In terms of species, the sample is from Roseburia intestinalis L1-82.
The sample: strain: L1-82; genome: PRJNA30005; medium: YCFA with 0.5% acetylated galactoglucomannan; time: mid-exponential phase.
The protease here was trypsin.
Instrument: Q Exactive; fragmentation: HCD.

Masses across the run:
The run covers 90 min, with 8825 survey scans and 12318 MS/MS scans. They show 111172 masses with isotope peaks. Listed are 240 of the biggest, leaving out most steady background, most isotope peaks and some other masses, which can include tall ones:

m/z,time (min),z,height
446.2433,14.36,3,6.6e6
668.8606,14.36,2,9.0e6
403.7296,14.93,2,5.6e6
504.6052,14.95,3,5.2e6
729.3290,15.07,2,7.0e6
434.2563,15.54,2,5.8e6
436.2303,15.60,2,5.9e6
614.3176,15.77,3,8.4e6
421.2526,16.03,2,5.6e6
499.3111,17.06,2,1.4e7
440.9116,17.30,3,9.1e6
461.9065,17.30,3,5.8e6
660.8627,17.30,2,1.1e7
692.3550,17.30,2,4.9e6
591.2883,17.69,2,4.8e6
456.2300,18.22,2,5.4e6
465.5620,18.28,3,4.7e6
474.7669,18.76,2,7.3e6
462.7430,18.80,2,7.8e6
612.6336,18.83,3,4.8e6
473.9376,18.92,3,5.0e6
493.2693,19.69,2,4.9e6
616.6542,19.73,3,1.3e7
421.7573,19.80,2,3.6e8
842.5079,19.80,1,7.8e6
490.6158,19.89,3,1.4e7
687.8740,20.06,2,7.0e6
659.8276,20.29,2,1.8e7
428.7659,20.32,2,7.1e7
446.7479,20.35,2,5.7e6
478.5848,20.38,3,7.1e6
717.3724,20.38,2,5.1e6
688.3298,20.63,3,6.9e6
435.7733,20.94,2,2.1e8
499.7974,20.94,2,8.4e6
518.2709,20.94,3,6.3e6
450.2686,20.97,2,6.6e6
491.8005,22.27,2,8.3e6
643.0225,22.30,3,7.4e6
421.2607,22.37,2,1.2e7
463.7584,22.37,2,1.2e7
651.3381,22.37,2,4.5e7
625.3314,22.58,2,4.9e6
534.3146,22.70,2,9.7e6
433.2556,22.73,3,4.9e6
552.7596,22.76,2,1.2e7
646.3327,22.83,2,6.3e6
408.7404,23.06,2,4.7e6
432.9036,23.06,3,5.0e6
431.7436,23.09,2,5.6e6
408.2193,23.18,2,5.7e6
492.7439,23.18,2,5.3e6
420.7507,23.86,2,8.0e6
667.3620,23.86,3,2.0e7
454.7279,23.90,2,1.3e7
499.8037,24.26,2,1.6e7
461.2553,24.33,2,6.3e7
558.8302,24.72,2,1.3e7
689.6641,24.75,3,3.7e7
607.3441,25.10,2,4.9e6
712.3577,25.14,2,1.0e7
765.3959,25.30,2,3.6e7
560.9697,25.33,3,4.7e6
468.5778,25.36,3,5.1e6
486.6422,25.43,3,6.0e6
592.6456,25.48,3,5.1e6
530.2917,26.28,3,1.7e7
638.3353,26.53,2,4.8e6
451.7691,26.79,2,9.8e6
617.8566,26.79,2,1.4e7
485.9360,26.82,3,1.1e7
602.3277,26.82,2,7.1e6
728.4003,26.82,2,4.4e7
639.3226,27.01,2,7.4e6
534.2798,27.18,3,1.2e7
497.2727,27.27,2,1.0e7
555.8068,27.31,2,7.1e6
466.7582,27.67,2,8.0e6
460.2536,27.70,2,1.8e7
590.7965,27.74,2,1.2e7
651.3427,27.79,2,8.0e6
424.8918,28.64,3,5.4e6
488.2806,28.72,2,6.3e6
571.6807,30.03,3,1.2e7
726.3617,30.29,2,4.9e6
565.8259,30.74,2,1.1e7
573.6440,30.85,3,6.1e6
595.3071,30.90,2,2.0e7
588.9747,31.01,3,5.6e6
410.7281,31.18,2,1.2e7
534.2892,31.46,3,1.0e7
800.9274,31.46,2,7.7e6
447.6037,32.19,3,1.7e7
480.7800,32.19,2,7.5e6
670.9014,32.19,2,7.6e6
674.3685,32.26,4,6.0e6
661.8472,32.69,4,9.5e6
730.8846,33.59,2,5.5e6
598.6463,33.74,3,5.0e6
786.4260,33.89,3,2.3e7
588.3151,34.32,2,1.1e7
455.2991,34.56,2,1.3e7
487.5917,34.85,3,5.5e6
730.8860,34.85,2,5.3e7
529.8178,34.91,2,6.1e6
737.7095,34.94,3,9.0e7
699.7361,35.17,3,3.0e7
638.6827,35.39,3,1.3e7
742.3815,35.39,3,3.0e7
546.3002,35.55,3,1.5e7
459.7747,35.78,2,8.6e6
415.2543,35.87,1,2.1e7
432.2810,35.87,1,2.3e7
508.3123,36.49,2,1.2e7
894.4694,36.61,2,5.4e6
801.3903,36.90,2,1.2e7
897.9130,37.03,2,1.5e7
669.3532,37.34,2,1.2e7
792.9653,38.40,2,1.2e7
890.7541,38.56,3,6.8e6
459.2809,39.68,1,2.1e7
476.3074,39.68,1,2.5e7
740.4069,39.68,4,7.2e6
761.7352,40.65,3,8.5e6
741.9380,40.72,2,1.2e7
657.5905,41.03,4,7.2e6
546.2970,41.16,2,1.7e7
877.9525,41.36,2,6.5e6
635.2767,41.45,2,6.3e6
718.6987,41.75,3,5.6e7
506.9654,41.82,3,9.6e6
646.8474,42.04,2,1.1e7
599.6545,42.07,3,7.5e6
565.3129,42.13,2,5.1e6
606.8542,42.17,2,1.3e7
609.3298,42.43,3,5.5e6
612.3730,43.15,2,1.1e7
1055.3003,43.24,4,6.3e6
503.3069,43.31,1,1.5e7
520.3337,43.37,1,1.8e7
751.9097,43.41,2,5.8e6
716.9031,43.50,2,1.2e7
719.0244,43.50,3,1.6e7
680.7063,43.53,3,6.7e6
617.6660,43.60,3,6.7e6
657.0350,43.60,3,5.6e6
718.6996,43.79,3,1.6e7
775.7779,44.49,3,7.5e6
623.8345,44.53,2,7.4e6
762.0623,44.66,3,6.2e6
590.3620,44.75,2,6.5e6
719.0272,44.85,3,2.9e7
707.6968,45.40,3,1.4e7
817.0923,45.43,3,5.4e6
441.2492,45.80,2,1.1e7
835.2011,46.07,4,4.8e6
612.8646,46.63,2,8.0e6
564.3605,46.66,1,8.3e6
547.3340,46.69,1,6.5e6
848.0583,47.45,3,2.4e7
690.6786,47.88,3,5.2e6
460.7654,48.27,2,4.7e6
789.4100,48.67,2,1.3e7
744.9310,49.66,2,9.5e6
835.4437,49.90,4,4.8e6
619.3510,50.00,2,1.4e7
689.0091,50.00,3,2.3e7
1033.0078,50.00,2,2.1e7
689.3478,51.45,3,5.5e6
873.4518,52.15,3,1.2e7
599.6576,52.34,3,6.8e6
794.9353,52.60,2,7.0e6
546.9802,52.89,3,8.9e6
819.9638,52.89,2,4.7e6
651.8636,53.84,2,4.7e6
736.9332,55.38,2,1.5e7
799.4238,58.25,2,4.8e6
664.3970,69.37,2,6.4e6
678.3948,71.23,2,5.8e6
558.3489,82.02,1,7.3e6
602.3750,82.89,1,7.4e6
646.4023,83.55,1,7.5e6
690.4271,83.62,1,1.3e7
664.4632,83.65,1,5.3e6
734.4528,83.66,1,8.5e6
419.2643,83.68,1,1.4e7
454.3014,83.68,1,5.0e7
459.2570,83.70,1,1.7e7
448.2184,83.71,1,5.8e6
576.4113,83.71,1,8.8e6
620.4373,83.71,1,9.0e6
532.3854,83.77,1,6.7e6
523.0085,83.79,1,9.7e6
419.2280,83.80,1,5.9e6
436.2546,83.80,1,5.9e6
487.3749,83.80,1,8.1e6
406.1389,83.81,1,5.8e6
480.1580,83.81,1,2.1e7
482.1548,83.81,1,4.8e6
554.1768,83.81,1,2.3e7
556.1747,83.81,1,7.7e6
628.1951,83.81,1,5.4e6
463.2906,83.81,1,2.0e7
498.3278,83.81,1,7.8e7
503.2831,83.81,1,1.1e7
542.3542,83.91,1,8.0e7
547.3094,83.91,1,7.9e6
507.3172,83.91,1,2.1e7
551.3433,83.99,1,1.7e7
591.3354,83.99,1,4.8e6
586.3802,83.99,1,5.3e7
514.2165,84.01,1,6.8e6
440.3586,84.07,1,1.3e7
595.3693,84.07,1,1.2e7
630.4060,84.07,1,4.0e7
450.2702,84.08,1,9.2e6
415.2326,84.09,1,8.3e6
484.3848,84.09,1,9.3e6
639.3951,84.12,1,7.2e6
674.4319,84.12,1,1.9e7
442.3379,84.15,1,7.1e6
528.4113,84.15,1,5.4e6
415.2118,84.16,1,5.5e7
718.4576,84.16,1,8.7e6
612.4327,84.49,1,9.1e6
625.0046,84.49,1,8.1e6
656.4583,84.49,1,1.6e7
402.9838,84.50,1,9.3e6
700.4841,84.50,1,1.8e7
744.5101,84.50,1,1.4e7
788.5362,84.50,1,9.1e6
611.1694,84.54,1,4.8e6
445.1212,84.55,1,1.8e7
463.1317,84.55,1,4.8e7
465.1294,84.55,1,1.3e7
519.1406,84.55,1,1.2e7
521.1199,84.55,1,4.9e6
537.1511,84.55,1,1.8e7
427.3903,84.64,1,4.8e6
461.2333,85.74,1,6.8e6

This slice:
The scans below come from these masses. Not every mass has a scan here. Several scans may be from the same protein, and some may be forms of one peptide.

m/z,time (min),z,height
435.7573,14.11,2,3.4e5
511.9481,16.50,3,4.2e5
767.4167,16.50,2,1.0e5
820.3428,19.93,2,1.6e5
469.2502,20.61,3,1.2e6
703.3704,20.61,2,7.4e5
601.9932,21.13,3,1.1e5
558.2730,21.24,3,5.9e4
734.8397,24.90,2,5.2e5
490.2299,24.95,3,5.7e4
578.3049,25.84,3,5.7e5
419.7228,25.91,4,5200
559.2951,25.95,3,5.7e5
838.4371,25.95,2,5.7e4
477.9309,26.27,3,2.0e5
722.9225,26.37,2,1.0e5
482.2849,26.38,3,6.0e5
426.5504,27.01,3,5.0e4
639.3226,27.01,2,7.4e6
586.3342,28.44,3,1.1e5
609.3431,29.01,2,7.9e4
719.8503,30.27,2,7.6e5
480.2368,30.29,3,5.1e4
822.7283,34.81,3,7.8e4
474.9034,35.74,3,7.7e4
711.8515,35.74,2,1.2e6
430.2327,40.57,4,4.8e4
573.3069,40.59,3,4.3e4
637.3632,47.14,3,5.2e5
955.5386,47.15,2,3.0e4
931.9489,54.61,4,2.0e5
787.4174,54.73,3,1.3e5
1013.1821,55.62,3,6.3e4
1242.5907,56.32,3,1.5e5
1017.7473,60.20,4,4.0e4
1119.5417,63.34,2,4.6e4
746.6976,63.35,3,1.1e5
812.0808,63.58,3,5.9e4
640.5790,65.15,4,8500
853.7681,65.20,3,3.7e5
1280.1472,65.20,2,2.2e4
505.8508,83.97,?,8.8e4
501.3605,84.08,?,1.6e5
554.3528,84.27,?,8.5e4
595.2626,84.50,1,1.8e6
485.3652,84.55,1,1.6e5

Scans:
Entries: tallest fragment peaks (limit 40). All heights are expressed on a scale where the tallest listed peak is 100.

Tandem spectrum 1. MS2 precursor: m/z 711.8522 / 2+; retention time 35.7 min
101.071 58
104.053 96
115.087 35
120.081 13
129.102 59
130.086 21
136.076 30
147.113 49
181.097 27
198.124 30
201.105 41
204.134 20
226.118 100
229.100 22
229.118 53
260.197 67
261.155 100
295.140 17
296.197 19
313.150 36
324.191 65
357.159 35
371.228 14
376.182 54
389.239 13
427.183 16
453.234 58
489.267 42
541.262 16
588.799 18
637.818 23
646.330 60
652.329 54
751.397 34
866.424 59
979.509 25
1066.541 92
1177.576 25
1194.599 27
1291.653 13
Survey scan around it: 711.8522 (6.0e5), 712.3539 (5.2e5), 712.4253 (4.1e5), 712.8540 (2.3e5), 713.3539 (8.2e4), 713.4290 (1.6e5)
Explained peaks:
y1 +K	147.113
y2 +G	204.134
y3 +G	261.155
y4 +D	376.182
y5 +L	489.267
y6 +Y	652.329
y7 +V	751.397
y8 +D	866.424
y9 +I	979.509
y10 +S	1066.541
y11 +Q	1194.599
y12 +P	1291.653
y12++	646.330
b2 +MP	229.100
b3 +Q	357.159
y1-H2O	129.102
y1-NH3	130.086
y11-NH3	1177.576
y11-H2O++	588.799
y12-NH3++	637.818
a2	201.105
int PQ-CO	198.124
int PQ	226.118
int ID	229.118
int PQS-H2O	295.140
int PQS	313.150
int PQSID	541.262
imm Q	101.071
imm M	104.053
imm Y	136.076
Assignment: MPQSIDVYLDGGK (99%)

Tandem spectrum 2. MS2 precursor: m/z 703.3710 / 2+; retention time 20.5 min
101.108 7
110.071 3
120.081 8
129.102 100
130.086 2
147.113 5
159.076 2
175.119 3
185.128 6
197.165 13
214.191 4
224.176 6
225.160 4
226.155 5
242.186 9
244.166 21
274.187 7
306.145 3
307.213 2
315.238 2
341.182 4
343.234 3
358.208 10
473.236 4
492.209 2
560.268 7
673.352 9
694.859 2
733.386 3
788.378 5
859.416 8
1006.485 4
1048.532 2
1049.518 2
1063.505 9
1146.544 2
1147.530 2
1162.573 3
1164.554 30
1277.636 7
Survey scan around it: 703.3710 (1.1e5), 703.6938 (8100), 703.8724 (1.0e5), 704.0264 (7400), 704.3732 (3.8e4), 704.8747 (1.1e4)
Explained peaks:
y1 +K	147.113
y2 +P	244.166
y3 +N	358.208
y4 +D	473.236
y5 +S	560.268
y6 +L	673.352
y7 +D	788.378
y8 +A	859.416
y9 +F	1006.485
y10 +G	1063.505
y11 +T	1164.554
y12 +I	1277.636
b2 +KI	242.186
b3 +T	343.234
b7	733.386
b10 +LSD	1048.532
b11 +N	1162.573
y1-H2O	129.102
y1-NH3	130.086
y2-H2O	226.155
y3-NH3	341.182
y11-H2O	1146.544
y11-NH3	1147.530
b2-H2O	224.176
b2-NH3	225.160
a1	101.108
a2	214.191
a3	315.238
parent-NH3++	694.859
int TG	159.076
int TGF	306.145
imm F	120.081
Assignment: KITGFADLSDNPK (99%)

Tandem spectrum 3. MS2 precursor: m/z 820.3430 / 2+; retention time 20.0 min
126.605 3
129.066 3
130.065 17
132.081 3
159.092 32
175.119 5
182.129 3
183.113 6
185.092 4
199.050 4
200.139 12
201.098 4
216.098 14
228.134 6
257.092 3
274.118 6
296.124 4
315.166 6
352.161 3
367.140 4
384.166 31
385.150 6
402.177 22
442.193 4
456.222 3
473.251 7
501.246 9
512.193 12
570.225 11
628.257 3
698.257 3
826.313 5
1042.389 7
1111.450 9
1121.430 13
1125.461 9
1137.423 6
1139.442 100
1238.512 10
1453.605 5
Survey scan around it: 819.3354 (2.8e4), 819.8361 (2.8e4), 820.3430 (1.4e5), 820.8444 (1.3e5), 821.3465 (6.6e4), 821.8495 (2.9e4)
Explained peaks: no assignments
Assignment: no peptide assigned

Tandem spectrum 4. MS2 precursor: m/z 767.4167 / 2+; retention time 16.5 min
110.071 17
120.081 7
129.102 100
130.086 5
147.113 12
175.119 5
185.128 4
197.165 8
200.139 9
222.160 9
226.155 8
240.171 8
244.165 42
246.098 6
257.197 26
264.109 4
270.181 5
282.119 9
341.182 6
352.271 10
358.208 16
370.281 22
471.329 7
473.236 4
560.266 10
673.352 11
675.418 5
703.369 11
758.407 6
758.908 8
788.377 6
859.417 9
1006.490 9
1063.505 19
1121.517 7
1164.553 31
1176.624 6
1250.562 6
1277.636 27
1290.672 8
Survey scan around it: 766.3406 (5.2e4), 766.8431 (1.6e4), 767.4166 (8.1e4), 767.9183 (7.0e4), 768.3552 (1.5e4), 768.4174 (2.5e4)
Relative to scan 2, the neutral mass is about 128.09 Da heavier. The peaks in common include that scan's y5, y6, y7, y8, y9, y10, y11 and y12. Shifted by that mass: scan 2's b2 to 370.281 (b3 here), b3 to 471.329 (b4 here), b10 to 1176.624 (b11 here), b11 to 1290.672 (b12 here).
Explained peaks:
y1 +K	147.113
y2 +P	244.165
y3 +N	358.208
y4 +D	473.236
y5 +S	560.266
y6 +L	673.352
y7 +D	788.377
y8 +A	859.417
y9 +F	1006.490
y10 +G	1063.505
y11 +T	1164.553
y12 +I	1277.636
y13++ +K	703.369
b2 +KK	257.197
b3 +I	370.281
b4 +T	471.329
b6 +GF	675.418
b11	1176.624
b12 +N	1290.672
y1-H2O	129.102
y1-NH3	130.086
y2-H2O	226.155
y3-NH3	341.182
b2-NH3	240.171
b3-H2O	352.271
parent-H2O++	758.407
parent-NH3++	758.908
imm F	120.081
Assignment: KKITGFADLSDNPK (99%)

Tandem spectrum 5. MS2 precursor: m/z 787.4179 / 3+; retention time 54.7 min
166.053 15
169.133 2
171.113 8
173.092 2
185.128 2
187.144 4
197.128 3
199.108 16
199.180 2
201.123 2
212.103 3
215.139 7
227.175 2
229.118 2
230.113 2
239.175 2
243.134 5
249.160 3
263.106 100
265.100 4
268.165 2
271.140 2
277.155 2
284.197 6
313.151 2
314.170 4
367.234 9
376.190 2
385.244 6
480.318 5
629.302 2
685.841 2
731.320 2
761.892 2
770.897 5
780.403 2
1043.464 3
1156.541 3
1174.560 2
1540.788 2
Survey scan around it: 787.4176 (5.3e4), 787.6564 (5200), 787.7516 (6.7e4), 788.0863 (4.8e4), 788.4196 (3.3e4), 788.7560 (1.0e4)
Explained peaks: no assignments
Assignment: unidentified

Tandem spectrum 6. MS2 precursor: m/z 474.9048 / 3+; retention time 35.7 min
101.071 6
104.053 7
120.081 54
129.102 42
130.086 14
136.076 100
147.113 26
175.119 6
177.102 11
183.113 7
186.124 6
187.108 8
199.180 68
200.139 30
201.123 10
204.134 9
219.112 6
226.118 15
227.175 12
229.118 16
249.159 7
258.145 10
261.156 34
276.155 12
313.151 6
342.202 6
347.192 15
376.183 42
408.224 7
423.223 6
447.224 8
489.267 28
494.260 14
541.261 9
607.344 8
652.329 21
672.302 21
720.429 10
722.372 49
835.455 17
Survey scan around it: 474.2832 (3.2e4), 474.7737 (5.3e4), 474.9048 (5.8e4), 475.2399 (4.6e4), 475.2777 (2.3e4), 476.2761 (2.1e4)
Same neutral mass as scan 1, in a different charge state and at about the same time. Shared peaks include scan 1's y1, y2, y3, y4, y5 and y6.
Explained peaks:
y1 +K	147.113
y2 +G	204.134
y3 +G	261.156
y4 +D	376.183
y5 +L	489.267
y6 +Y	652.329
b6	672.302
y1-H2O	129.102
y1-NH3	130.086
y2-H2O	186.124
y2-NH3	187.108
int PQS	313.151
int PQSID	541.261
imm Q	101.071
imm M	104.053
imm Y	136.076
Assignment: MPQSIDVYLDGGK (99%)

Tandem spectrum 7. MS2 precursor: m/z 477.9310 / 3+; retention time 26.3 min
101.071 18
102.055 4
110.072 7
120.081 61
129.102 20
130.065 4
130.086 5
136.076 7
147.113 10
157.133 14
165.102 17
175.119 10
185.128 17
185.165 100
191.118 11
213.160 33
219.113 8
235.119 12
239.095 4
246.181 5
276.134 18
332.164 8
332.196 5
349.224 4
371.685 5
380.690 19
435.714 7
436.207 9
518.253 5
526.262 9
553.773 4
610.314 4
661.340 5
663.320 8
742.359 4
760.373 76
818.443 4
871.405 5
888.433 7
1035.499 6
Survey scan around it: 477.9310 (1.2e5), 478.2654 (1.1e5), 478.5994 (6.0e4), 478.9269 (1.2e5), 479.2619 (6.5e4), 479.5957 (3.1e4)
Explained peaks:
y1 +R	175.119
y4 +TYS	526.262
y5 +H	663.320
y5++	332.164
y6 +P	760.373
y6++	380.690
y7 +Q	888.433
y8 +F	1035.499
y8++	518.253
y9++ +A	553.773
y10++ +L	610.314
b2 +LV	213.160
y6-H2O	742.359
y6-H2O++	371.685
y7-NH3	871.405
y7-H2O++	435.714
y7-NH3++	436.207
a2	185.165
int LA-CO	157.133
int LA	185.128
int AF-CO	191.118
int AF	219.113
int PH	235.119
int FQ	276.134
int LAF	332.196
imm Q	101.071
imm H	110.072
imm F	120.081
imm Y	136.076
Assignment: LVLAFQPHTYSR (99%)

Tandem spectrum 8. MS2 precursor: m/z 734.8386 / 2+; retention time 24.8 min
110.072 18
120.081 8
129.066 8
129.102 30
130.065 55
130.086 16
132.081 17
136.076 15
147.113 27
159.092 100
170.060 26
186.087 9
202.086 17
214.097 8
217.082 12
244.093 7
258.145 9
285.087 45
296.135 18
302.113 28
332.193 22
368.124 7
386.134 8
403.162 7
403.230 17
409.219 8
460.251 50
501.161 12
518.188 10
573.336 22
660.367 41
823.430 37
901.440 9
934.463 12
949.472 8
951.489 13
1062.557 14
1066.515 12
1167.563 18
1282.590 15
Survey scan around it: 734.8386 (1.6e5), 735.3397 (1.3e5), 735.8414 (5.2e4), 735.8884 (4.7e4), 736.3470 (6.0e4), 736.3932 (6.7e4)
Explained peaks:
y1 +K	147.113
y3 +GQ	332.193
y4 +A	403.230
y5 +G	460.251
y6 +L	573.336
y7 +S	660.367
y8 +Y	823.430
y9 +Q	951.489
y10 +D	1066.515
y11 +T	1167.563
y12 +D	1282.590
b2 +WD	302.113
b3 +T	403.162
b4 +D	518.188
y1-H2O	129.102
y1-NH3	130.086
y2-NH3	258.145
y9-NH3	934.463
int GA	129.066
int GQ	186.087
int DT	217.082
int DQ	244.093
imm Y	136.076
imm W	159.092
Assignment: WDTDQYSLGAGQK (99%)

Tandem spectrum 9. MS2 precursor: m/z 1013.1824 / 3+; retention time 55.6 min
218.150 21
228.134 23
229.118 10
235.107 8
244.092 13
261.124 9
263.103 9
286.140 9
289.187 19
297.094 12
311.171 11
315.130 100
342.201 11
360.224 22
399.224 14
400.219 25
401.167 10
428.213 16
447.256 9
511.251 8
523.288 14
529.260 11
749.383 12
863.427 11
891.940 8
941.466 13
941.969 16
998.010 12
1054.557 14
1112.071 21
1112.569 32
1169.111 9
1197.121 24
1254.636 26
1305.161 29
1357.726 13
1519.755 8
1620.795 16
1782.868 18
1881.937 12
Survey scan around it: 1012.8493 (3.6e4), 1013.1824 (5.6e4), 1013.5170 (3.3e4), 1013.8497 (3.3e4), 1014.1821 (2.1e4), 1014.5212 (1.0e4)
Explained peaks:
y2 +AK	218.150
y3 +A	289.187
y4 +A	360.224
y5 +Y	523.288
y7 +PE	749.383
y8 +N	863.427
y16	1782.868
y16++	891.940
y17 +V	1881.937
y17++	941.466
y18++ +I	998.010
y19++ +L	1054.557
y20++ +D	1112.071
y22++ +GI	1197.121
y24++ +TD	1305.161
b3 +AEN	315.130
b4 +L	428.213
b5 +T	529.260
b5-H2O	511.251
a4	400.219
int NL	228.134
int ID	229.118
int YA	235.107
int EN	244.092
int DGI	286.140
int IDL	342.201
int GIDL	399.224
int DGID	401.167
y17++ isotope	941.969
y20++ isotope	1112.569
Assignment: AENLTDGIDLIVYTAAIREDNPEYAAAK selected as M+1 (99%)

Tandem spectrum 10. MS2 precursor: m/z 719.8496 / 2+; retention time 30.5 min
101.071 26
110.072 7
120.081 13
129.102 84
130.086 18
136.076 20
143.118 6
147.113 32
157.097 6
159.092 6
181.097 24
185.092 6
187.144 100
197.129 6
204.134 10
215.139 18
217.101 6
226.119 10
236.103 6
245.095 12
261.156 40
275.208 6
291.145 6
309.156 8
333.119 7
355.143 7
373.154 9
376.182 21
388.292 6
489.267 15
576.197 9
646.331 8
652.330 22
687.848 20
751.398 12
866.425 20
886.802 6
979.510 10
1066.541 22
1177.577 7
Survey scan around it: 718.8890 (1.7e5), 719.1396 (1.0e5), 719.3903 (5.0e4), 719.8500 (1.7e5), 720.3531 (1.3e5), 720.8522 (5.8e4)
Relative to scan 6, the neutral mass is about 15.99 Da heavier. The peaks in common include scan 6's y1, y2, y3, y4, y5 and y6.
Explained peaks:
y1 +K	147.113
y2 +G	204.134
y3 +G	261.156
y4 +D	376.182
y5 +L	489.267
y6 +Y	652.330
y7 +V	751.398
y8 +D	866.425
y9 +I	979.510
y10 +S	1066.541
y12++ +PQ	646.331
b2 +M[+15.9949]P	245.095
b3 +Q	373.154
y1-H2O	129.102
y1-NH3	130.086
y11-NH3	1177.577
b2-CH4SO	181.097
b3-CH4SO	309.156
b3-H2O	355.143
a2	217.101
parent-CH4SO++	687.848
int PQ	226.119
imm Q	101.071
imm Y	136.076
Assignment: M[+15.9949]PQSIDVYLDGGK (99%)

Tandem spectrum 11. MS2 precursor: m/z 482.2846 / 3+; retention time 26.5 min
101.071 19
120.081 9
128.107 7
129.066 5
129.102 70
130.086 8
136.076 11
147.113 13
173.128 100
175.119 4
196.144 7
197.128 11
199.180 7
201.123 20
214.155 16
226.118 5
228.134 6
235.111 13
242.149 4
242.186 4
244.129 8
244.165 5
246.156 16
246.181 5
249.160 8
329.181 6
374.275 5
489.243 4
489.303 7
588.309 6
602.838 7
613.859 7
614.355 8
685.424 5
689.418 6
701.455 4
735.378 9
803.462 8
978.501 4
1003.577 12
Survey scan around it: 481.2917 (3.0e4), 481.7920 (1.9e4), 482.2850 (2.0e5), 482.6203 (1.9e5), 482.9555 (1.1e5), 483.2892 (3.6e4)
Explained peaks:
y1 +K	147.113
y2 +V	246.181
y3 +K	374.275
y4 +D	489.303
y6 +SI	689.418
y7 +N	803.462
y9 +SL	1003.577
b2 +TV	201.123
b3 +Q	329.181
y1-H2O	129.102
y1-NH3	130.086
y11-H2O++	613.859
y11-NH3++	614.355
a2	173.128
int QI-CO	214.155
int VQ	228.134
int QI	242.149
int DK	244.129
imm Q	101.071
Assignment: TVQISLNSIDKVK (99%)

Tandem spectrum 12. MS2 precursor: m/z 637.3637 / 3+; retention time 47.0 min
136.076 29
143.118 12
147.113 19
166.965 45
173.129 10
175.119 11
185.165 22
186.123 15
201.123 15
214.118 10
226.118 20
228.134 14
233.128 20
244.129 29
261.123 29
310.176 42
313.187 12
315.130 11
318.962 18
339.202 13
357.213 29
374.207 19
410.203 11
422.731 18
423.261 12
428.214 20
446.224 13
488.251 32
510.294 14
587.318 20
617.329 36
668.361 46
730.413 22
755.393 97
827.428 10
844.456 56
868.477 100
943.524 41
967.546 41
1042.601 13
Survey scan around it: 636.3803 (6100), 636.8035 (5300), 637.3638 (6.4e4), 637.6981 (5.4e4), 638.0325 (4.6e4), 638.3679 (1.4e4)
Explained peaks:
y1 +K	147.113
y2 +Y	310.176
y3 +L	423.261
y4 +S	510.294
y6 +GT	668.361
y7 +S	755.393
y8 +I	868.477
y9 +V	967.546
b2 +DK	244.129
b3 +I	357.213
b5 +PY	617.329
b6 +I	730.413
b7 +N	844.456
b7++	422.731
b8 +V	943.524
b9 +V	1042.601
b2-H2O	226.118
b3-H2O	339.202
b7-NH3	827.428
int IS-CO	173.129
int NV-CO	186.123
int IS	201.123
int NV	214.118
int IN	228.134
int PY-CO	233.128
int PY	261.123
int NVV	313.187
int IPY	374.207
int PYIN	488.251
int PYINV	587.318
imm Y	136.076
Assignment: DKIPYINVVISGTSLYK (99%)

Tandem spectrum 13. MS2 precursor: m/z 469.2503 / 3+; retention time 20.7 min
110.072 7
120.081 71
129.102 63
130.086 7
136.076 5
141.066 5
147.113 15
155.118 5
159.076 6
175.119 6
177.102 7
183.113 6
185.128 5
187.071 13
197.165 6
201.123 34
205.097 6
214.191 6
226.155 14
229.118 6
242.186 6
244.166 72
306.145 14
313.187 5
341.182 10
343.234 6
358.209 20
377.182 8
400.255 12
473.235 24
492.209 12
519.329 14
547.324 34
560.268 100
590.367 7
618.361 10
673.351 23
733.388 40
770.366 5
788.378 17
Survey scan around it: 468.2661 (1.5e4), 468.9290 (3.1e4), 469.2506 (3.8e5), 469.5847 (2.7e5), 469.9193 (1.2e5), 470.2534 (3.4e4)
The same neutral mass as scan 2, at another charge and at about the same time. The peaks in common include scan 2's b7, y1, y2, y3, y4, y5, y6 and y7.
Explained peaks:
y1 +K	147.113
y2 +P	244.166
y3 +N	358.209
y4 +D	473.235
y5 +S	560.268
y6 +L	673.351
y7 +D	788.378
b2 +KI	242.186
b3 +T	343.234
b4 +G	400.255
b5 +F	547.324
b6 +A	618.361
b7 +D	733.388
y1-H2O	129.102
y1-NH3	130.086
y2-H2O	226.155
y3-NH3	341.182
y7-H2O	770.366
a2	214.191
a5	519.329
a6	590.367
int TG-H2O	141.066
int TG	159.076
int GF-CO	177.102
int LS-H2O	183.113
int AD	187.071
int LS	201.123
int GF	205.097
int DL	229.118
int TGF	306.145
int TGFA	377.182
imm F	120.081
Assignment: KITGFADLSDNPK (99%)

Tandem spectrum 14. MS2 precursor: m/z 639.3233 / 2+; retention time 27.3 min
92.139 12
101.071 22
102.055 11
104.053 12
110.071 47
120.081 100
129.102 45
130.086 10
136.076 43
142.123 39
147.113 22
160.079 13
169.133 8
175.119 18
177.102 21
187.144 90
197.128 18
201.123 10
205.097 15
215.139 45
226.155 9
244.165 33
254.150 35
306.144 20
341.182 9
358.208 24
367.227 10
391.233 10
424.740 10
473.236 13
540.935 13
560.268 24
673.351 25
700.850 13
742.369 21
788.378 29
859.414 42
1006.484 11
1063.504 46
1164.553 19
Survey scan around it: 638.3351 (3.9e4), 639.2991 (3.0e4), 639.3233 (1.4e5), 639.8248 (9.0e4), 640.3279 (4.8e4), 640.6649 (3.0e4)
Compared with scan 2, the neutral mass is about 128.10 Da lighter. Shared peaks include that scan's y4, y5, y6, y7, y8, y9, y10 and y11. Shifted by that mass: scan 2's b3 to 215.139 (b2 here).
Explained peaks:
y1 +K	147.113
y2 +P	244.165
y3 +N	358.208
y4 +D	473.236
y5 +S	560.268
y6 +L	673.351
y7 +D	788.378
y8 +A	859.414
y9 +F	1006.484
y10 +G	1063.504
y11 +T	1164.553
b2 +IT	215.139
y1-H2O	129.102
y1-NH3	130.086
y2-H2O	226.155
y3-NH3	341.182
b2-H2O	197.128
b3-H2O	254.150
a2	187.144
int GF-CO	177.102
int LS	201.123
int GF	205.097
int TGF	306.144
imm F	120.081
Assignment: ITGFADLSDNPK (99%)

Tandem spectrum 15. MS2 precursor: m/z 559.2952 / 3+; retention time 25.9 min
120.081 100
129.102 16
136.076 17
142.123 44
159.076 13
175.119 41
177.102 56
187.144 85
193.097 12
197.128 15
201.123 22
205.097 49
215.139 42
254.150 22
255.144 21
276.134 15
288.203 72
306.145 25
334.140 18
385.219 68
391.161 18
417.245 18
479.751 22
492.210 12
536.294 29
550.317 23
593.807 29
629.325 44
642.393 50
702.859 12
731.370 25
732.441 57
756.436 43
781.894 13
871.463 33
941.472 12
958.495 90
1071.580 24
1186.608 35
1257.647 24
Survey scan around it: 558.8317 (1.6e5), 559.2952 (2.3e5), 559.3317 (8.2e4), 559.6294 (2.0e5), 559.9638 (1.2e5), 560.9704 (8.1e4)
Relative to scan 14, the neutral mass is about 398.23 Da heavier. Shared peaks include scan 14's b2. Shifted by that mass: that scan's y2 to 642.393 (y5 here), y3 to 756.436 (y6 here), y4 to 871.463 (y7 here), y5 to 958.495 (y8 here), y6 to 1071.580 (y9 here).
Explained peaks:
y1 +R	175.119
y2 +I	288.203
y3 +E	417.245
y5 +PK	642.393
y6 +N	756.436
y7 +D	871.463
y8 +S	958.495
y8++	479.751
y9 +L	1071.580
y9++	536.294
y10 +D	1186.608
y10++	593.807
y11 +A	1257.647
y11++	629.325
y12++ +F	702.859
y13++ +G	731.370
y14++ +T	781.894
b2 +IT	215.139
y8-NH3	941.472
b2-H2O	197.128
b3-H2O	254.150
a2	187.144
int TG	159.076
int GF-CO	177.102
int LS	201.123
int GF	205.097
int GFA	276.134
int TGF	306.145
int FAD	334.140
int GFAD	391.161
imm F	120.081
Assignment: ITGFADLSDNPKEIR (99%)

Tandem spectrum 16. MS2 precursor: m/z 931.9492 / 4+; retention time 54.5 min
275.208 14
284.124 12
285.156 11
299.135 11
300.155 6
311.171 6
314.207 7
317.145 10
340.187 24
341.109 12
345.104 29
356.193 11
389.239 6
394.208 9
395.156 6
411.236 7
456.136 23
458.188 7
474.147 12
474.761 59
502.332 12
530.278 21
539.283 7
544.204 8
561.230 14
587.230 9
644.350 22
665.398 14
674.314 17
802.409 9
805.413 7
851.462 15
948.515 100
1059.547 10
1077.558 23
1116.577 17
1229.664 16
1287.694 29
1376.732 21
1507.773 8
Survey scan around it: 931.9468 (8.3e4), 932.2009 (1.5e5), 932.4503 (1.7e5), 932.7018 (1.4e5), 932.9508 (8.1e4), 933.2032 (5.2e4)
Explained peaks: no assignments
Assignment: none found

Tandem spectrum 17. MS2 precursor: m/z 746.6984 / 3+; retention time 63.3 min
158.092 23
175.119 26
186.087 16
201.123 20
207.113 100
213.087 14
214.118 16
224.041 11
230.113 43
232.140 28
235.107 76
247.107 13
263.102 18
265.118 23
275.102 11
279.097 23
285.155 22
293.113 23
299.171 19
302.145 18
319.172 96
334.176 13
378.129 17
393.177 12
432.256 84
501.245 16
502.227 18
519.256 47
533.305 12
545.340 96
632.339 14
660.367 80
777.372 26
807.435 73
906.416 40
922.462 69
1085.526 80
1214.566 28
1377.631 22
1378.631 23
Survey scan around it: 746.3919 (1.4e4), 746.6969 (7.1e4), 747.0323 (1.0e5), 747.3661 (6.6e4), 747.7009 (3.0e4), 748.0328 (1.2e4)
Explained peaks:
y1 +R	175.119
y2 +G	232.140
y3 +S	319.172
y4 +I	432.256
y5 +L	545.340
y6 +D	660.367
y7 +F	807.435
y8 +D	922.462
y9 +Y	1085.526
y10 +E	1214.566
y11 +Y	1377.631
b2 +SF	235.107
b3 +V	334.176
b5 +NA	519.256
b6 +I	632.339
y1-NH3	158.092
y3-NH3	302.145
b5-H2O	501.245
b5-NH3	502.227
a2	207.113
int NA	186.087
int IS	201.123
int VN	214.118
int TQ	230.113
int DF	263.102
int YE-CO	265.118
int YE-H2O	275.102
int YD	279.097
int VNA	285.155
int YE	293.113
int NAI	299.171
int DFD	378.129
int TQY	393.177
y11 isotope	1378.631
Assignment: SFVNAITQYEYDFDLISGR (99%)

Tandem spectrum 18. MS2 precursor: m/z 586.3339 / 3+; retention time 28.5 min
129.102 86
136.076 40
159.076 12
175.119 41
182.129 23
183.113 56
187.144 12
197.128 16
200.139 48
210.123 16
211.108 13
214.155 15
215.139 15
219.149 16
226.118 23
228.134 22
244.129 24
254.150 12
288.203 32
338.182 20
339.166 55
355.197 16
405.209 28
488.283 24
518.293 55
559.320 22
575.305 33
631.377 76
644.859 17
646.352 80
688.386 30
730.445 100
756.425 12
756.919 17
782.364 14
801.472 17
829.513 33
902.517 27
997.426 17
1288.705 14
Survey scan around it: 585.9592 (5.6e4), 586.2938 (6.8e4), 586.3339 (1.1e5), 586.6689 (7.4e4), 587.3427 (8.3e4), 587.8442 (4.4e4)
Explained peaks:
y1 +R	175.119
y3 +TE	405.209
y4 +L	518.293
y5 +I	631.377
y6 +V	730.445
y7 +V	829.513
y11	1288.705
y11++	644.859
b2 +QV	228.134
y13-H2O++	756.425
y13-NH3++	756.919
b2-H2O	210.123
b2-NH3	211.108
b3-H2O	338.182
b3-NH3	339.166
b7-H2O	782.364
a2	200.139
int LT-CO	187.144
int LT-H2O	197.128
int LT	215.139
int DK	244.129
Assignment: QVQISEDKVVILTER (99%)

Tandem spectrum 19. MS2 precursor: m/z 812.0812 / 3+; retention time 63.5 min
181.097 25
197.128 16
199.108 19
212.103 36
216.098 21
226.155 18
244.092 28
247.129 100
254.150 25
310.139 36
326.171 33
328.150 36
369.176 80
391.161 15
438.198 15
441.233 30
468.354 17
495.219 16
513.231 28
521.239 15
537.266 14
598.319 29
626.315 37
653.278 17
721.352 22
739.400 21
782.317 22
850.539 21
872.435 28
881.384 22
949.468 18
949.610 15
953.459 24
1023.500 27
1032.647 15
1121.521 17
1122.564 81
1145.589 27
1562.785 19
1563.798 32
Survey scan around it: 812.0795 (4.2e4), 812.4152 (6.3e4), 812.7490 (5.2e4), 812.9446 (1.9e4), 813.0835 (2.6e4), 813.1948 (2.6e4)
Explained peaks:
y2 +LD	247.129
y9	872.435
b8	1023.500
b9 +V	1122.564
b13	1562.785
int PGV	254.150
int PTE-H2O	310.139
int EVP	326.171
int PTE	328.150
int PGVD	369.176
int NFE	391.161
int PTEL	441.233
int PGVDSG	513.231
int PM[+15.9949]FNF	653.278
int PM[+15.9949]FNFE	782.317
b13 isotope	1563.798
Assignment: KIPM[+15.9949]FNFEVPTELPGVDSGILD (60%); or none of these (40%)

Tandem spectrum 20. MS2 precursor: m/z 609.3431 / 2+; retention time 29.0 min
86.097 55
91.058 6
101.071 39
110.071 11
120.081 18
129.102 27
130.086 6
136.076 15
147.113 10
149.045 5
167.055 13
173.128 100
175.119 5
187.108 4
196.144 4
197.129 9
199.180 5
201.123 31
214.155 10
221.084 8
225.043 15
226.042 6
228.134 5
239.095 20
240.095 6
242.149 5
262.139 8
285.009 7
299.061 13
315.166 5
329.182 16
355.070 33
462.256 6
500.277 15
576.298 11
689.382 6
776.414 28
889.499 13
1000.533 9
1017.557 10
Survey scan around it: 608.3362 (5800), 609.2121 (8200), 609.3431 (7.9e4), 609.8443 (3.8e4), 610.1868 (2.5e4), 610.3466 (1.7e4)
Against scan 11, the neutral mass is about 227.16 Da lighter. Recurring here: that scan's b2, b3 and y1. Shifted by that mass: scan 11's y4 to 262.139 (y2 here), y6 to 462.256 (y4 here), y7 to 576.298 (y5 here), y9 to 776.414 (y7 here).
Explained peaks:
y1 +K	147.113
y2 +D	262.139
y4 +SI	462.256
y5 +N	576.298
y6 +L	689.382
y7 +S	776.414
y8 +I	889.499
y9 +Q	1017.557
b2 +TV	201.123
b3 +Q	329.182
y1-H2O	129.102
y1-NH3	130.086
y9-NH3	1000.533
y9-H2O++	500.277
a2	173.128
int QI-CO	214.155
int VQ	228.134
int QI	242.149
int SLN	315.166
imm L/I	86.097
imm Q	101.071
Assignment: TVQISLNSIDK (99%)

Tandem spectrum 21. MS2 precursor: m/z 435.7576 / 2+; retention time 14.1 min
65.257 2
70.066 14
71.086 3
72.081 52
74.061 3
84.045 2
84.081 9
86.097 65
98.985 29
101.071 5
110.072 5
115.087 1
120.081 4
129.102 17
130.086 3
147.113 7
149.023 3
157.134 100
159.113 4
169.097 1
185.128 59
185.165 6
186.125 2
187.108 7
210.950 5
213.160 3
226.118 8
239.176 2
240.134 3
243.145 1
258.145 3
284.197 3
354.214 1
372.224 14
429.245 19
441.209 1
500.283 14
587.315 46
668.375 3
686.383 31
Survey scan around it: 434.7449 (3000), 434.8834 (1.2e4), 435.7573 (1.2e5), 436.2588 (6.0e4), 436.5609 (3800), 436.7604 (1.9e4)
Explained peaks:
y1 +K	147.113
y3 +PQ	372.224
y4 +G	429.245
y5 +A	500.283
y6 +S	587.315
y7 +V	686.383
b2 +AL	185.128
b3 +V	284.197
y1-H2O	129.102
y1-NH3	130.086
y2-NH3	258.145
y3-H2O	354.214
y7-H2O	668.375
a2	157.134
int VS-CO	159.113
int VS-H2O	169.097
int LV-CO	185.165
int VS	187.108
int LV	213.160
int PQ	226.118
imm P	70.066
imm V	72.081
imm Q-NH3	84.045
imm K-NH3	84.081
imm L/I	86.097
imm Q	101.071
Assignment: ALVSAGPQK (99%)

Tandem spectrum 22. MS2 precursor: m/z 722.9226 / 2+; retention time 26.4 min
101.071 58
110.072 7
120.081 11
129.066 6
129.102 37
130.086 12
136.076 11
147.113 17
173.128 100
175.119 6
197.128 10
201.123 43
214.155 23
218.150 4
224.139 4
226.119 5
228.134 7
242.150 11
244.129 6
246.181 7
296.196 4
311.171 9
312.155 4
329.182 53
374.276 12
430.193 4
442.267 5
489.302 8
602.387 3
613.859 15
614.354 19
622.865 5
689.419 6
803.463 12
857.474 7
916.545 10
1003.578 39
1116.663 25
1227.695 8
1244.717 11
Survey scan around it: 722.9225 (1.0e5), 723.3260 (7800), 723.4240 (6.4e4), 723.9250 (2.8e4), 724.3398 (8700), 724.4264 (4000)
The same neutral mass as scan 11, in a different charge state and at about the same time. The peaks in common include scan 11's b3, y1, y2, y3, y4, y6, y7 and y9.
Explained peaks:
y1 +K	147.113
y2 +V	246.181
y3 +K	374.276
y4 +D	489.302
y5 +I	602.387
y6 +S	689.419
y7 +N	803.463
y8 +L	916.545
y9 +S	1003.578
y10 +I	1116.663
y11 +Q	1244.717
y11++	622.865
b2 +TV	201.123
b3 +Q	329.182
b4 +I	442.267
y1-H2O	129.102
y1-NH3	130.086
y11-NH3	1227.695
y11-H2O++	613.859
y11-NH3++	614.354
b3-H2O	311.171
b3-NH3	312.155
a2	173.128
int QI-CO	214.155
int VQ	228.134
int QI	242.150
int DK	244.129
int NSID	430.193
imm Q	101.071
Assignment: TVQISLNSIDKVK (99%)

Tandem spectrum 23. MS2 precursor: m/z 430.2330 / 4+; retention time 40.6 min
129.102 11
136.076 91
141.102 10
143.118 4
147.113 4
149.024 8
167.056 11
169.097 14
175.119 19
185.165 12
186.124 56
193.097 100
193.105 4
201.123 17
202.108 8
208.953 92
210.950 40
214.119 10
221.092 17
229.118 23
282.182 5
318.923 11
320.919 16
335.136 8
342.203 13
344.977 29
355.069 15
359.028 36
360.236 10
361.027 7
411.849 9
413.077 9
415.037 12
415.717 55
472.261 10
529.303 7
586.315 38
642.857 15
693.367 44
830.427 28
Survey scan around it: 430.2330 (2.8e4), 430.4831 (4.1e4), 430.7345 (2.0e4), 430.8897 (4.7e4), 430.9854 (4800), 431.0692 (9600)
Explained peaks:
y1 +R	175.119
y3 +GK	360.236
y6 +GFE	693.367
y7 +H	830.427
y7++	415.717
y8++ +I	472.261
y10++ +DL	586.315
y11++ +I	642.857
b2 +GY	221.092
b3 +N	335.136
a2	193.097
int GK	186.124
int ID-CO	201.123
int NV	214.119
int ID	229.118
int IDL	342.203
imm Y	136.076
Assignment: GYNVIDLIHGFEGKR (99%)

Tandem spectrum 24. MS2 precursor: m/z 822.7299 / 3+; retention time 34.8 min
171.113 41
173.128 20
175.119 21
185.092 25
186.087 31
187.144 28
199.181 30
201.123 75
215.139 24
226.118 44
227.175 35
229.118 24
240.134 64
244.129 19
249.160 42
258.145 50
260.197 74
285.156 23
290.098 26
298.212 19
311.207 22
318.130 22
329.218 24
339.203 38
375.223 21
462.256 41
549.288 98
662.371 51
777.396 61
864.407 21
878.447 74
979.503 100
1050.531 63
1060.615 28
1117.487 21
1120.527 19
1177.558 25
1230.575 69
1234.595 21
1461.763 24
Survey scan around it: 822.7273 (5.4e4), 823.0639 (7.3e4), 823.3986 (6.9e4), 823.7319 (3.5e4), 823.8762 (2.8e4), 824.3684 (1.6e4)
Explained peaks:
y2 +IK	260.197
y3 +D	375.223
y4 +S	462.256
y5 +S	549.288
y6 +I	662.371
y7 +D	777.396
y8 +T	878.447
y9 +T	979.503
y10 +A	1050.531
b2 +LG	171.113
b3 +S	258.145
b12	1230.575
b3-H2O	240.134
b4-H2O	339.203
int VT-CO	173.128
int VT	201.123
int GSV-H2O	226.118
int DI	229.118
int GSV	244.129
int SSD	290.098
int TTD	318.130
Assignment: LGSVVTNHGYSDWATTDISSDIK (99%)

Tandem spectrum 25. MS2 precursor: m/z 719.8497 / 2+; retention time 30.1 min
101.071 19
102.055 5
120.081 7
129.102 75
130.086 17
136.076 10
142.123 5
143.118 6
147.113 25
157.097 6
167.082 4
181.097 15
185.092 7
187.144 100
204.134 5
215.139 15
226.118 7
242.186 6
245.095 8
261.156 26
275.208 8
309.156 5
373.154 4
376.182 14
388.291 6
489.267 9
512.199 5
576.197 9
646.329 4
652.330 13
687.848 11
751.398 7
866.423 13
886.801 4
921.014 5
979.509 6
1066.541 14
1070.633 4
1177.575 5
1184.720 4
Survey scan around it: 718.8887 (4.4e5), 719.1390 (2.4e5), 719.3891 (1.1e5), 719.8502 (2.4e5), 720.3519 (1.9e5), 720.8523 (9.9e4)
The same precursor as scan 10 and at about the same time. Recurring here: scan 10's y4, y5, y6, y7, y8, y9, y10 and y12++.
Explained peaks:
y1 +K	147.113
y2 +G	204.134
y3 +G	261.156
y4 +D	376.182
y5 +L	489.267
y6 +Y	652.330
y7 +V	751.398
y8 +D	866.423
y9 +I	979.509
y10 +S	1066.541
y12++ +PQ	646.329
b2 +M[+15.9949]P	245.095
b3 +Q	373.154
y1-H2O	129.102
y1-NH3	130.086
y11-NH3	1177.575
b2-CH4SO	181.097
b3-CH4SO	309.156
parent-CH4SO++	687.848
imm Q	101.071
imm Y	136.076
Assignment: M[+15.9949]PQSIDVYLDGGK (99%)

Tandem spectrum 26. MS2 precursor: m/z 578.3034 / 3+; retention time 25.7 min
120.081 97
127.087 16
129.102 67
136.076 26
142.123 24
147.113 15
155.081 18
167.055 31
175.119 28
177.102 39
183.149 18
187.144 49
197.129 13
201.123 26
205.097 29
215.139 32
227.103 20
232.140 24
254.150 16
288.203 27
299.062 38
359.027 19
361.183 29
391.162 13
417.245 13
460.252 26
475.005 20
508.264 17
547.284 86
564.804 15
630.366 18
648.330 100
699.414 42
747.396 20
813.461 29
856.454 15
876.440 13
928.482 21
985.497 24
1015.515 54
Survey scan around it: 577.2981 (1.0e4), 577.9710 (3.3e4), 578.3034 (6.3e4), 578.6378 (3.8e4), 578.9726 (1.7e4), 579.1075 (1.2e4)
Against scan 15, the neutral mass is about 57.02 Da heavier. The peaks in common include scan 15's b2, y1, y2 and y3. Moved by the same mass, divided by the ion's charge: scan 15's y5 to 699.414, y6 to 813.461, y7 to 928.482, y8 to 1015.515, y8++ to 508.264.
Explained peaks:
y1 +R	175.119
y2 +I	288.203
y3 +E	417.245
y5 +PK[+57.0215]	699.414
y6 +N	813.461
y7 +D	928.482
y8 +S	1015.515
y8++	508.264
y9++ +L	564.804
b2 +IT	215.139
b2-H2O	197.129
b3-H2O	254.150
a2	187.144
int GFAD	391.162
imm F	120.081
Assignment: ITGFADLSDNPK[+57.0215]EIR (70%); or none of these (30%)

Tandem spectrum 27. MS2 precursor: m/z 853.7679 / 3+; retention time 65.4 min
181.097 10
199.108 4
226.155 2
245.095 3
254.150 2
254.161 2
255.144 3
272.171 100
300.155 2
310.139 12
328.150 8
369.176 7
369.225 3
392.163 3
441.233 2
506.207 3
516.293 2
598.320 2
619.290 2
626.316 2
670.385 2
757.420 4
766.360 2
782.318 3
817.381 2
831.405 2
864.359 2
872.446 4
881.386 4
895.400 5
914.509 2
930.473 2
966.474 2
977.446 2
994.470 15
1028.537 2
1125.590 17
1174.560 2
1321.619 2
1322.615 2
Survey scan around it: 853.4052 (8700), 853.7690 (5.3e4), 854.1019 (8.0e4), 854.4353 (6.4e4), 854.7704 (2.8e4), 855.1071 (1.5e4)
Explained peaks:
y2 +PR	272.171
y6	670.385
y7 +S	757.420
y8 +D	872.446
y10 +GV	1028.537
y11 +P	1125.590
b5	619.290
b6 +F	766.360
b7 +E	895.400
b8 +V	994.470
b11 +PTE	1321.619
y2-H2O	254.161
y2-NH3	255.144
b7-CH4SO	831.405
b8-CH4SO	930.473
b8-NH3	977.446
b10-H2O	1174.560
a8	966.474
int PT-H2O	181.097
int PT	199.108
int PM[+15.9949]	245.095
int PGV	254.150
int PTE-H2O	310.139
int PTE	328.150
int PGVD	369.176
int PM[+15.9949]F	392.163
int PTEL	441.233
int PM[+15.9949]FN	506.207
int PM[+15.9949]FNFE	782.318
b11 isotope	1322.615
Assignment: IPM[+15.9949]FNFEVPTELPGVDSGILDPR (99%)

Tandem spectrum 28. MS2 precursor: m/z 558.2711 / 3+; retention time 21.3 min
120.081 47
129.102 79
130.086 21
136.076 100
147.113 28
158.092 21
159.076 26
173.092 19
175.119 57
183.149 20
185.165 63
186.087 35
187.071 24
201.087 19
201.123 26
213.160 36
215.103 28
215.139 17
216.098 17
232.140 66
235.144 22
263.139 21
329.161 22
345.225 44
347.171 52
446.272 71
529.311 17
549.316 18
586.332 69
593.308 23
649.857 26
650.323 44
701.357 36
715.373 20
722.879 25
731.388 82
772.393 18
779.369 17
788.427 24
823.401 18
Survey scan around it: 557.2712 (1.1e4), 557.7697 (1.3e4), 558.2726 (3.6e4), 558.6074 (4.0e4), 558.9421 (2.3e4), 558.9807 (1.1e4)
Explained peaks: no assignments
Assignment: no confident match

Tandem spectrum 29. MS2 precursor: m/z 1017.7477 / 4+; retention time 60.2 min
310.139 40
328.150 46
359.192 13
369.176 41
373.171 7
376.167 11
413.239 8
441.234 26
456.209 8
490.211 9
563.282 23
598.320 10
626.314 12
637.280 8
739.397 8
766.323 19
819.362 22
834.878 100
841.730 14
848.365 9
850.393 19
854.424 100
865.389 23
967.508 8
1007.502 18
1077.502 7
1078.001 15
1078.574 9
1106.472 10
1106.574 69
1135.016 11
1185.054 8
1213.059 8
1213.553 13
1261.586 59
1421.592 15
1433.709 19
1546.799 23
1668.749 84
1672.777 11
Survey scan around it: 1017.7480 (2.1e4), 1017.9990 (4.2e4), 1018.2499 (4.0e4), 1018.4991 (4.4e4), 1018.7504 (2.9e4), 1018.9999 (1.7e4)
Explained peaks:
y4	563.282
y7 +ASE	850.393
y14	1668.749
y14++	834.878
y19++	1077.502
y20++ +D	1135.016
y22++ +GV	1213.059
y23++ +P	1261.586
b8	1007.502
b9 +V	1106.574
b12 +PTE	1433.709
b13 +L	1546.799
y3-H2O	359.192
a9	1078.574
int PTE-H2O	310.139
int PTE	328.150
int PGVD	369.176
int DSGI	373.171
int PMF	376.167
int PTEL	441.234
int PGVDS	456.209
int PMFN	490.211
int PMFNF	637.280
int PMFNFE	766.323
y19++ isotope	1078.001
y22++ isotope	1213.553
Assignment: KIPMFNFEVPTELPGVDSGILDPRDTYADASEWETK (90%)

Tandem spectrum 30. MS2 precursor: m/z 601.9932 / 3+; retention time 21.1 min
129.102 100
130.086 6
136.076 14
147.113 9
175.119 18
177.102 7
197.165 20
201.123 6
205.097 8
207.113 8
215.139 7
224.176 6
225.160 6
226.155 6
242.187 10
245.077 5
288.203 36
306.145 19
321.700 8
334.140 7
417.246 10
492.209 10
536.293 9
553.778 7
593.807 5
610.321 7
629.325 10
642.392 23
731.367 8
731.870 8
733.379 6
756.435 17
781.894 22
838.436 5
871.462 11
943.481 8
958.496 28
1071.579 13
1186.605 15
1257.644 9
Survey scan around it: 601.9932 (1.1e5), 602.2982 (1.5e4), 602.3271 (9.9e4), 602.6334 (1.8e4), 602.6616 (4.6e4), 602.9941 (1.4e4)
Compared with scan 15, the neutral mass is about 128.09 Da heavier. The peaks in common include scan 15's y9, y9++, y10, y10++, y11, y11++, y13++ and y14++.
Explained peaks:
y1 +R	175.119
y2 +I	288.203
y3 +E	417.246
y5 +PK	642.392
y5++	321.700
y6 +N	756.435
y7 +D	871.462
y8 +S	958.496
y9 +L	1071.579
y9++	536.293
y10 +D	1186.605
y10++	593.807
y11 +A	1257.644
y11++	629.325
y13++ +GF	731.367
y14++ +T	781.894
y15++ +I	838.436
b2 +KI	242.187
b2-H2O	224.176
b2-NH3	225.160
int GF-CO	177.102
int LS	201.123
int GF	205.097
int IT	215.139
int PK	226.155
int TGF	306.145
int FAD	334.140
y13++ isotope	731.870
Assignment: KITGFADLSDNPKEIR (99%)

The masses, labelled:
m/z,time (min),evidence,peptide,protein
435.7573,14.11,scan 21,ALVSAGPQK,pckA
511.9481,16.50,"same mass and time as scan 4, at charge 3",KKITGFADLSDNPK,Repeat protein (C7G8M7)
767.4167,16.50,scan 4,KKITGFADLSDNPK,Repeat protein (C7G8M7)
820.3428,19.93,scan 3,no label,-
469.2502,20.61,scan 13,KITGFADLSDNPK,Repeat protein (C7G8M7)
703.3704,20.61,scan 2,KITGFADLSDNPK,Repeat protein (C7G8M7)
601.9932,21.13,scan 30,KITGFADLSDNPKEIR,Repeat protein (C7G8M7)
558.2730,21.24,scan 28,no label,-
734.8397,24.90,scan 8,WDTDQYSLGAGQK,Repeat protein (C7G8M7)
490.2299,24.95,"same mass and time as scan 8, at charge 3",WDTDQYSLGAGQK,Repeat protein (C7G8M7)
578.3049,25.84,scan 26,ITGFADLSDNPK[+57.0215]EIR (uncertain),"Repeat protein (C7G8M7), if the peptide is right"
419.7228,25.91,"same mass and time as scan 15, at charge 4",ITGFADLSDNPKEIR,Repeat protein (C7G8M7)
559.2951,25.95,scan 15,ITGFADLSDNPKEIR,Repeat protein (C7G8M7)
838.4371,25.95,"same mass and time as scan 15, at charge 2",ITGFADLSDNPKEIR,Repeat protein (C7G8M7)
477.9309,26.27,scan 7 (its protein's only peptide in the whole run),LVLAFQPHTYSR,murC (rests on one peptide)
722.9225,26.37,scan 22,TVQISLNSIDKVK,HPr domain-containing protein (C7GD46)
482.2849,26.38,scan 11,TVQISLNSIDKVK,HPr domain-containing protein (C7GD46)
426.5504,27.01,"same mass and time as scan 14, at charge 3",ITGFADLSDNPK,Repeat protein (C7G8M7)
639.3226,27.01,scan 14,ITGFADLSDNPK,Repeat protein (C7G8M7)
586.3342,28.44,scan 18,QVQISEDKVVILTER,DUF1349 domain-containing protein (C7G9W8)
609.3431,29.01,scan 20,TVQISLNSIDK,HPr domain-containing protein (C7GD46)
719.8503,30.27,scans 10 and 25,M[+15.9949]PQSIDVYLDGGK,Repeat protein (C7G8M7)
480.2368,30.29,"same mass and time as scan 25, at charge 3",M[+15.9949]PQSIDVYLDGGK,Repeat protein (C7G8M7)
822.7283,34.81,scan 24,LGSVVTNHGYSDWATTDISSDIK,DUF1349 domain-containing protein (C7G9W8)
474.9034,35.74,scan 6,MPQSIDVYLDGGK,Repeat protein (C7G8M7)
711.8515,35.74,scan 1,MPQSIDVYLDGGK,Repeat protein (C7G8M7)
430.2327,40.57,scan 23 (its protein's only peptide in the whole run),GYNVIDLIHGFEGKR,Citrate synthase (C7G7Y8) (rests on one peptide)
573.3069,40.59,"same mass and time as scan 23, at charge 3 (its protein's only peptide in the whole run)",GYNVIDLIHGFEGKR,Citrate synthase (C7G7Y8) (rests on one peptide)
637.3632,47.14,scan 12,DKIPYINVVISGTSLYK,Repeat protein (C7G8M7)
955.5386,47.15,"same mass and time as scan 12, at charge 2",DKIPYINVVISGTSLYK,Repeat protein (C7G8M7)
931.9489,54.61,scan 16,no label,-
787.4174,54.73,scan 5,no label,-
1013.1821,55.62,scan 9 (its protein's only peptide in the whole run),AENLTDGIDLIVYTAAIREDNPEYAAAK selected as M+1,murC (rests on one peptide)
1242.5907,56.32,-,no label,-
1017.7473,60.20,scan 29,KIPMFNFEVPTELPGVDSGILDPRDTYADASEWETK,pckA
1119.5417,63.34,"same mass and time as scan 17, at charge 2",SFVNAITQYEYDFDLISGR,HPr domain-containing protein (C7GD46)
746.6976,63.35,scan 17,SFVNAITQYEYDFDLISGR,HPr domain-containing protein (C7GD46)
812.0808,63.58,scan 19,KIPM[+15.9949]FNFEVPTELPGVDSGILD (uncertain),"pckA, if the peptide is right"
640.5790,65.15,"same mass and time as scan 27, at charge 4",IPM[+15.9949]FNFEVPTELPGVDSGILDPR,pckA
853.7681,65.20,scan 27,IPM[+15.9949]FNFEVPTELPGVDSGILDPR,pckA
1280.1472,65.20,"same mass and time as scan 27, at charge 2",IPM[+15.9949]FNFEVPTELPGVDSGILDPR,pckA
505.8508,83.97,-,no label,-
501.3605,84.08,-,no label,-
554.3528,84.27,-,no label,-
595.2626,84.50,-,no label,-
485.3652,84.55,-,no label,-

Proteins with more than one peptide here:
- Scans 1, 2, 4, 6, 8, 10, 12, 13, 14, 15, 25 and 30: 8 peptides of Repeat protein (ROSINTL182_06253, C7G8M7). These scans cover residues 51-67, 81-93 and 122-151 of its 788 residues. Scan 26 may belong here too.
- Scans 7 and 9: 2 peptides of UDP-N-acetylmuramate--L-alanine ligase (murC, C7G8C2). These scans cover residues 63-90 and 357-368 of its 459 residues.
- Scans 11, 17, 20 and 22: 3 peptides of HPr domain-containing protein (RIL182_03044, C7GD46). These scans cover residues 3-34 of its 76 residues.
- Scans 18 and 24: 2 peptides of DUF1349 domain-containing protein (RIL182_00270, C7G9W8). These scans cover residues 16-30 and 102-124 of its 199 residues.
- Scans 21, 27 and 29: 3 peptides of Phosphoenolpyruvate carboxykinase (ATP) (pckA, C7GDF5). These scans cover residues 468-503 and 526-534 of its 534 residues. Scan 19 may belong here too.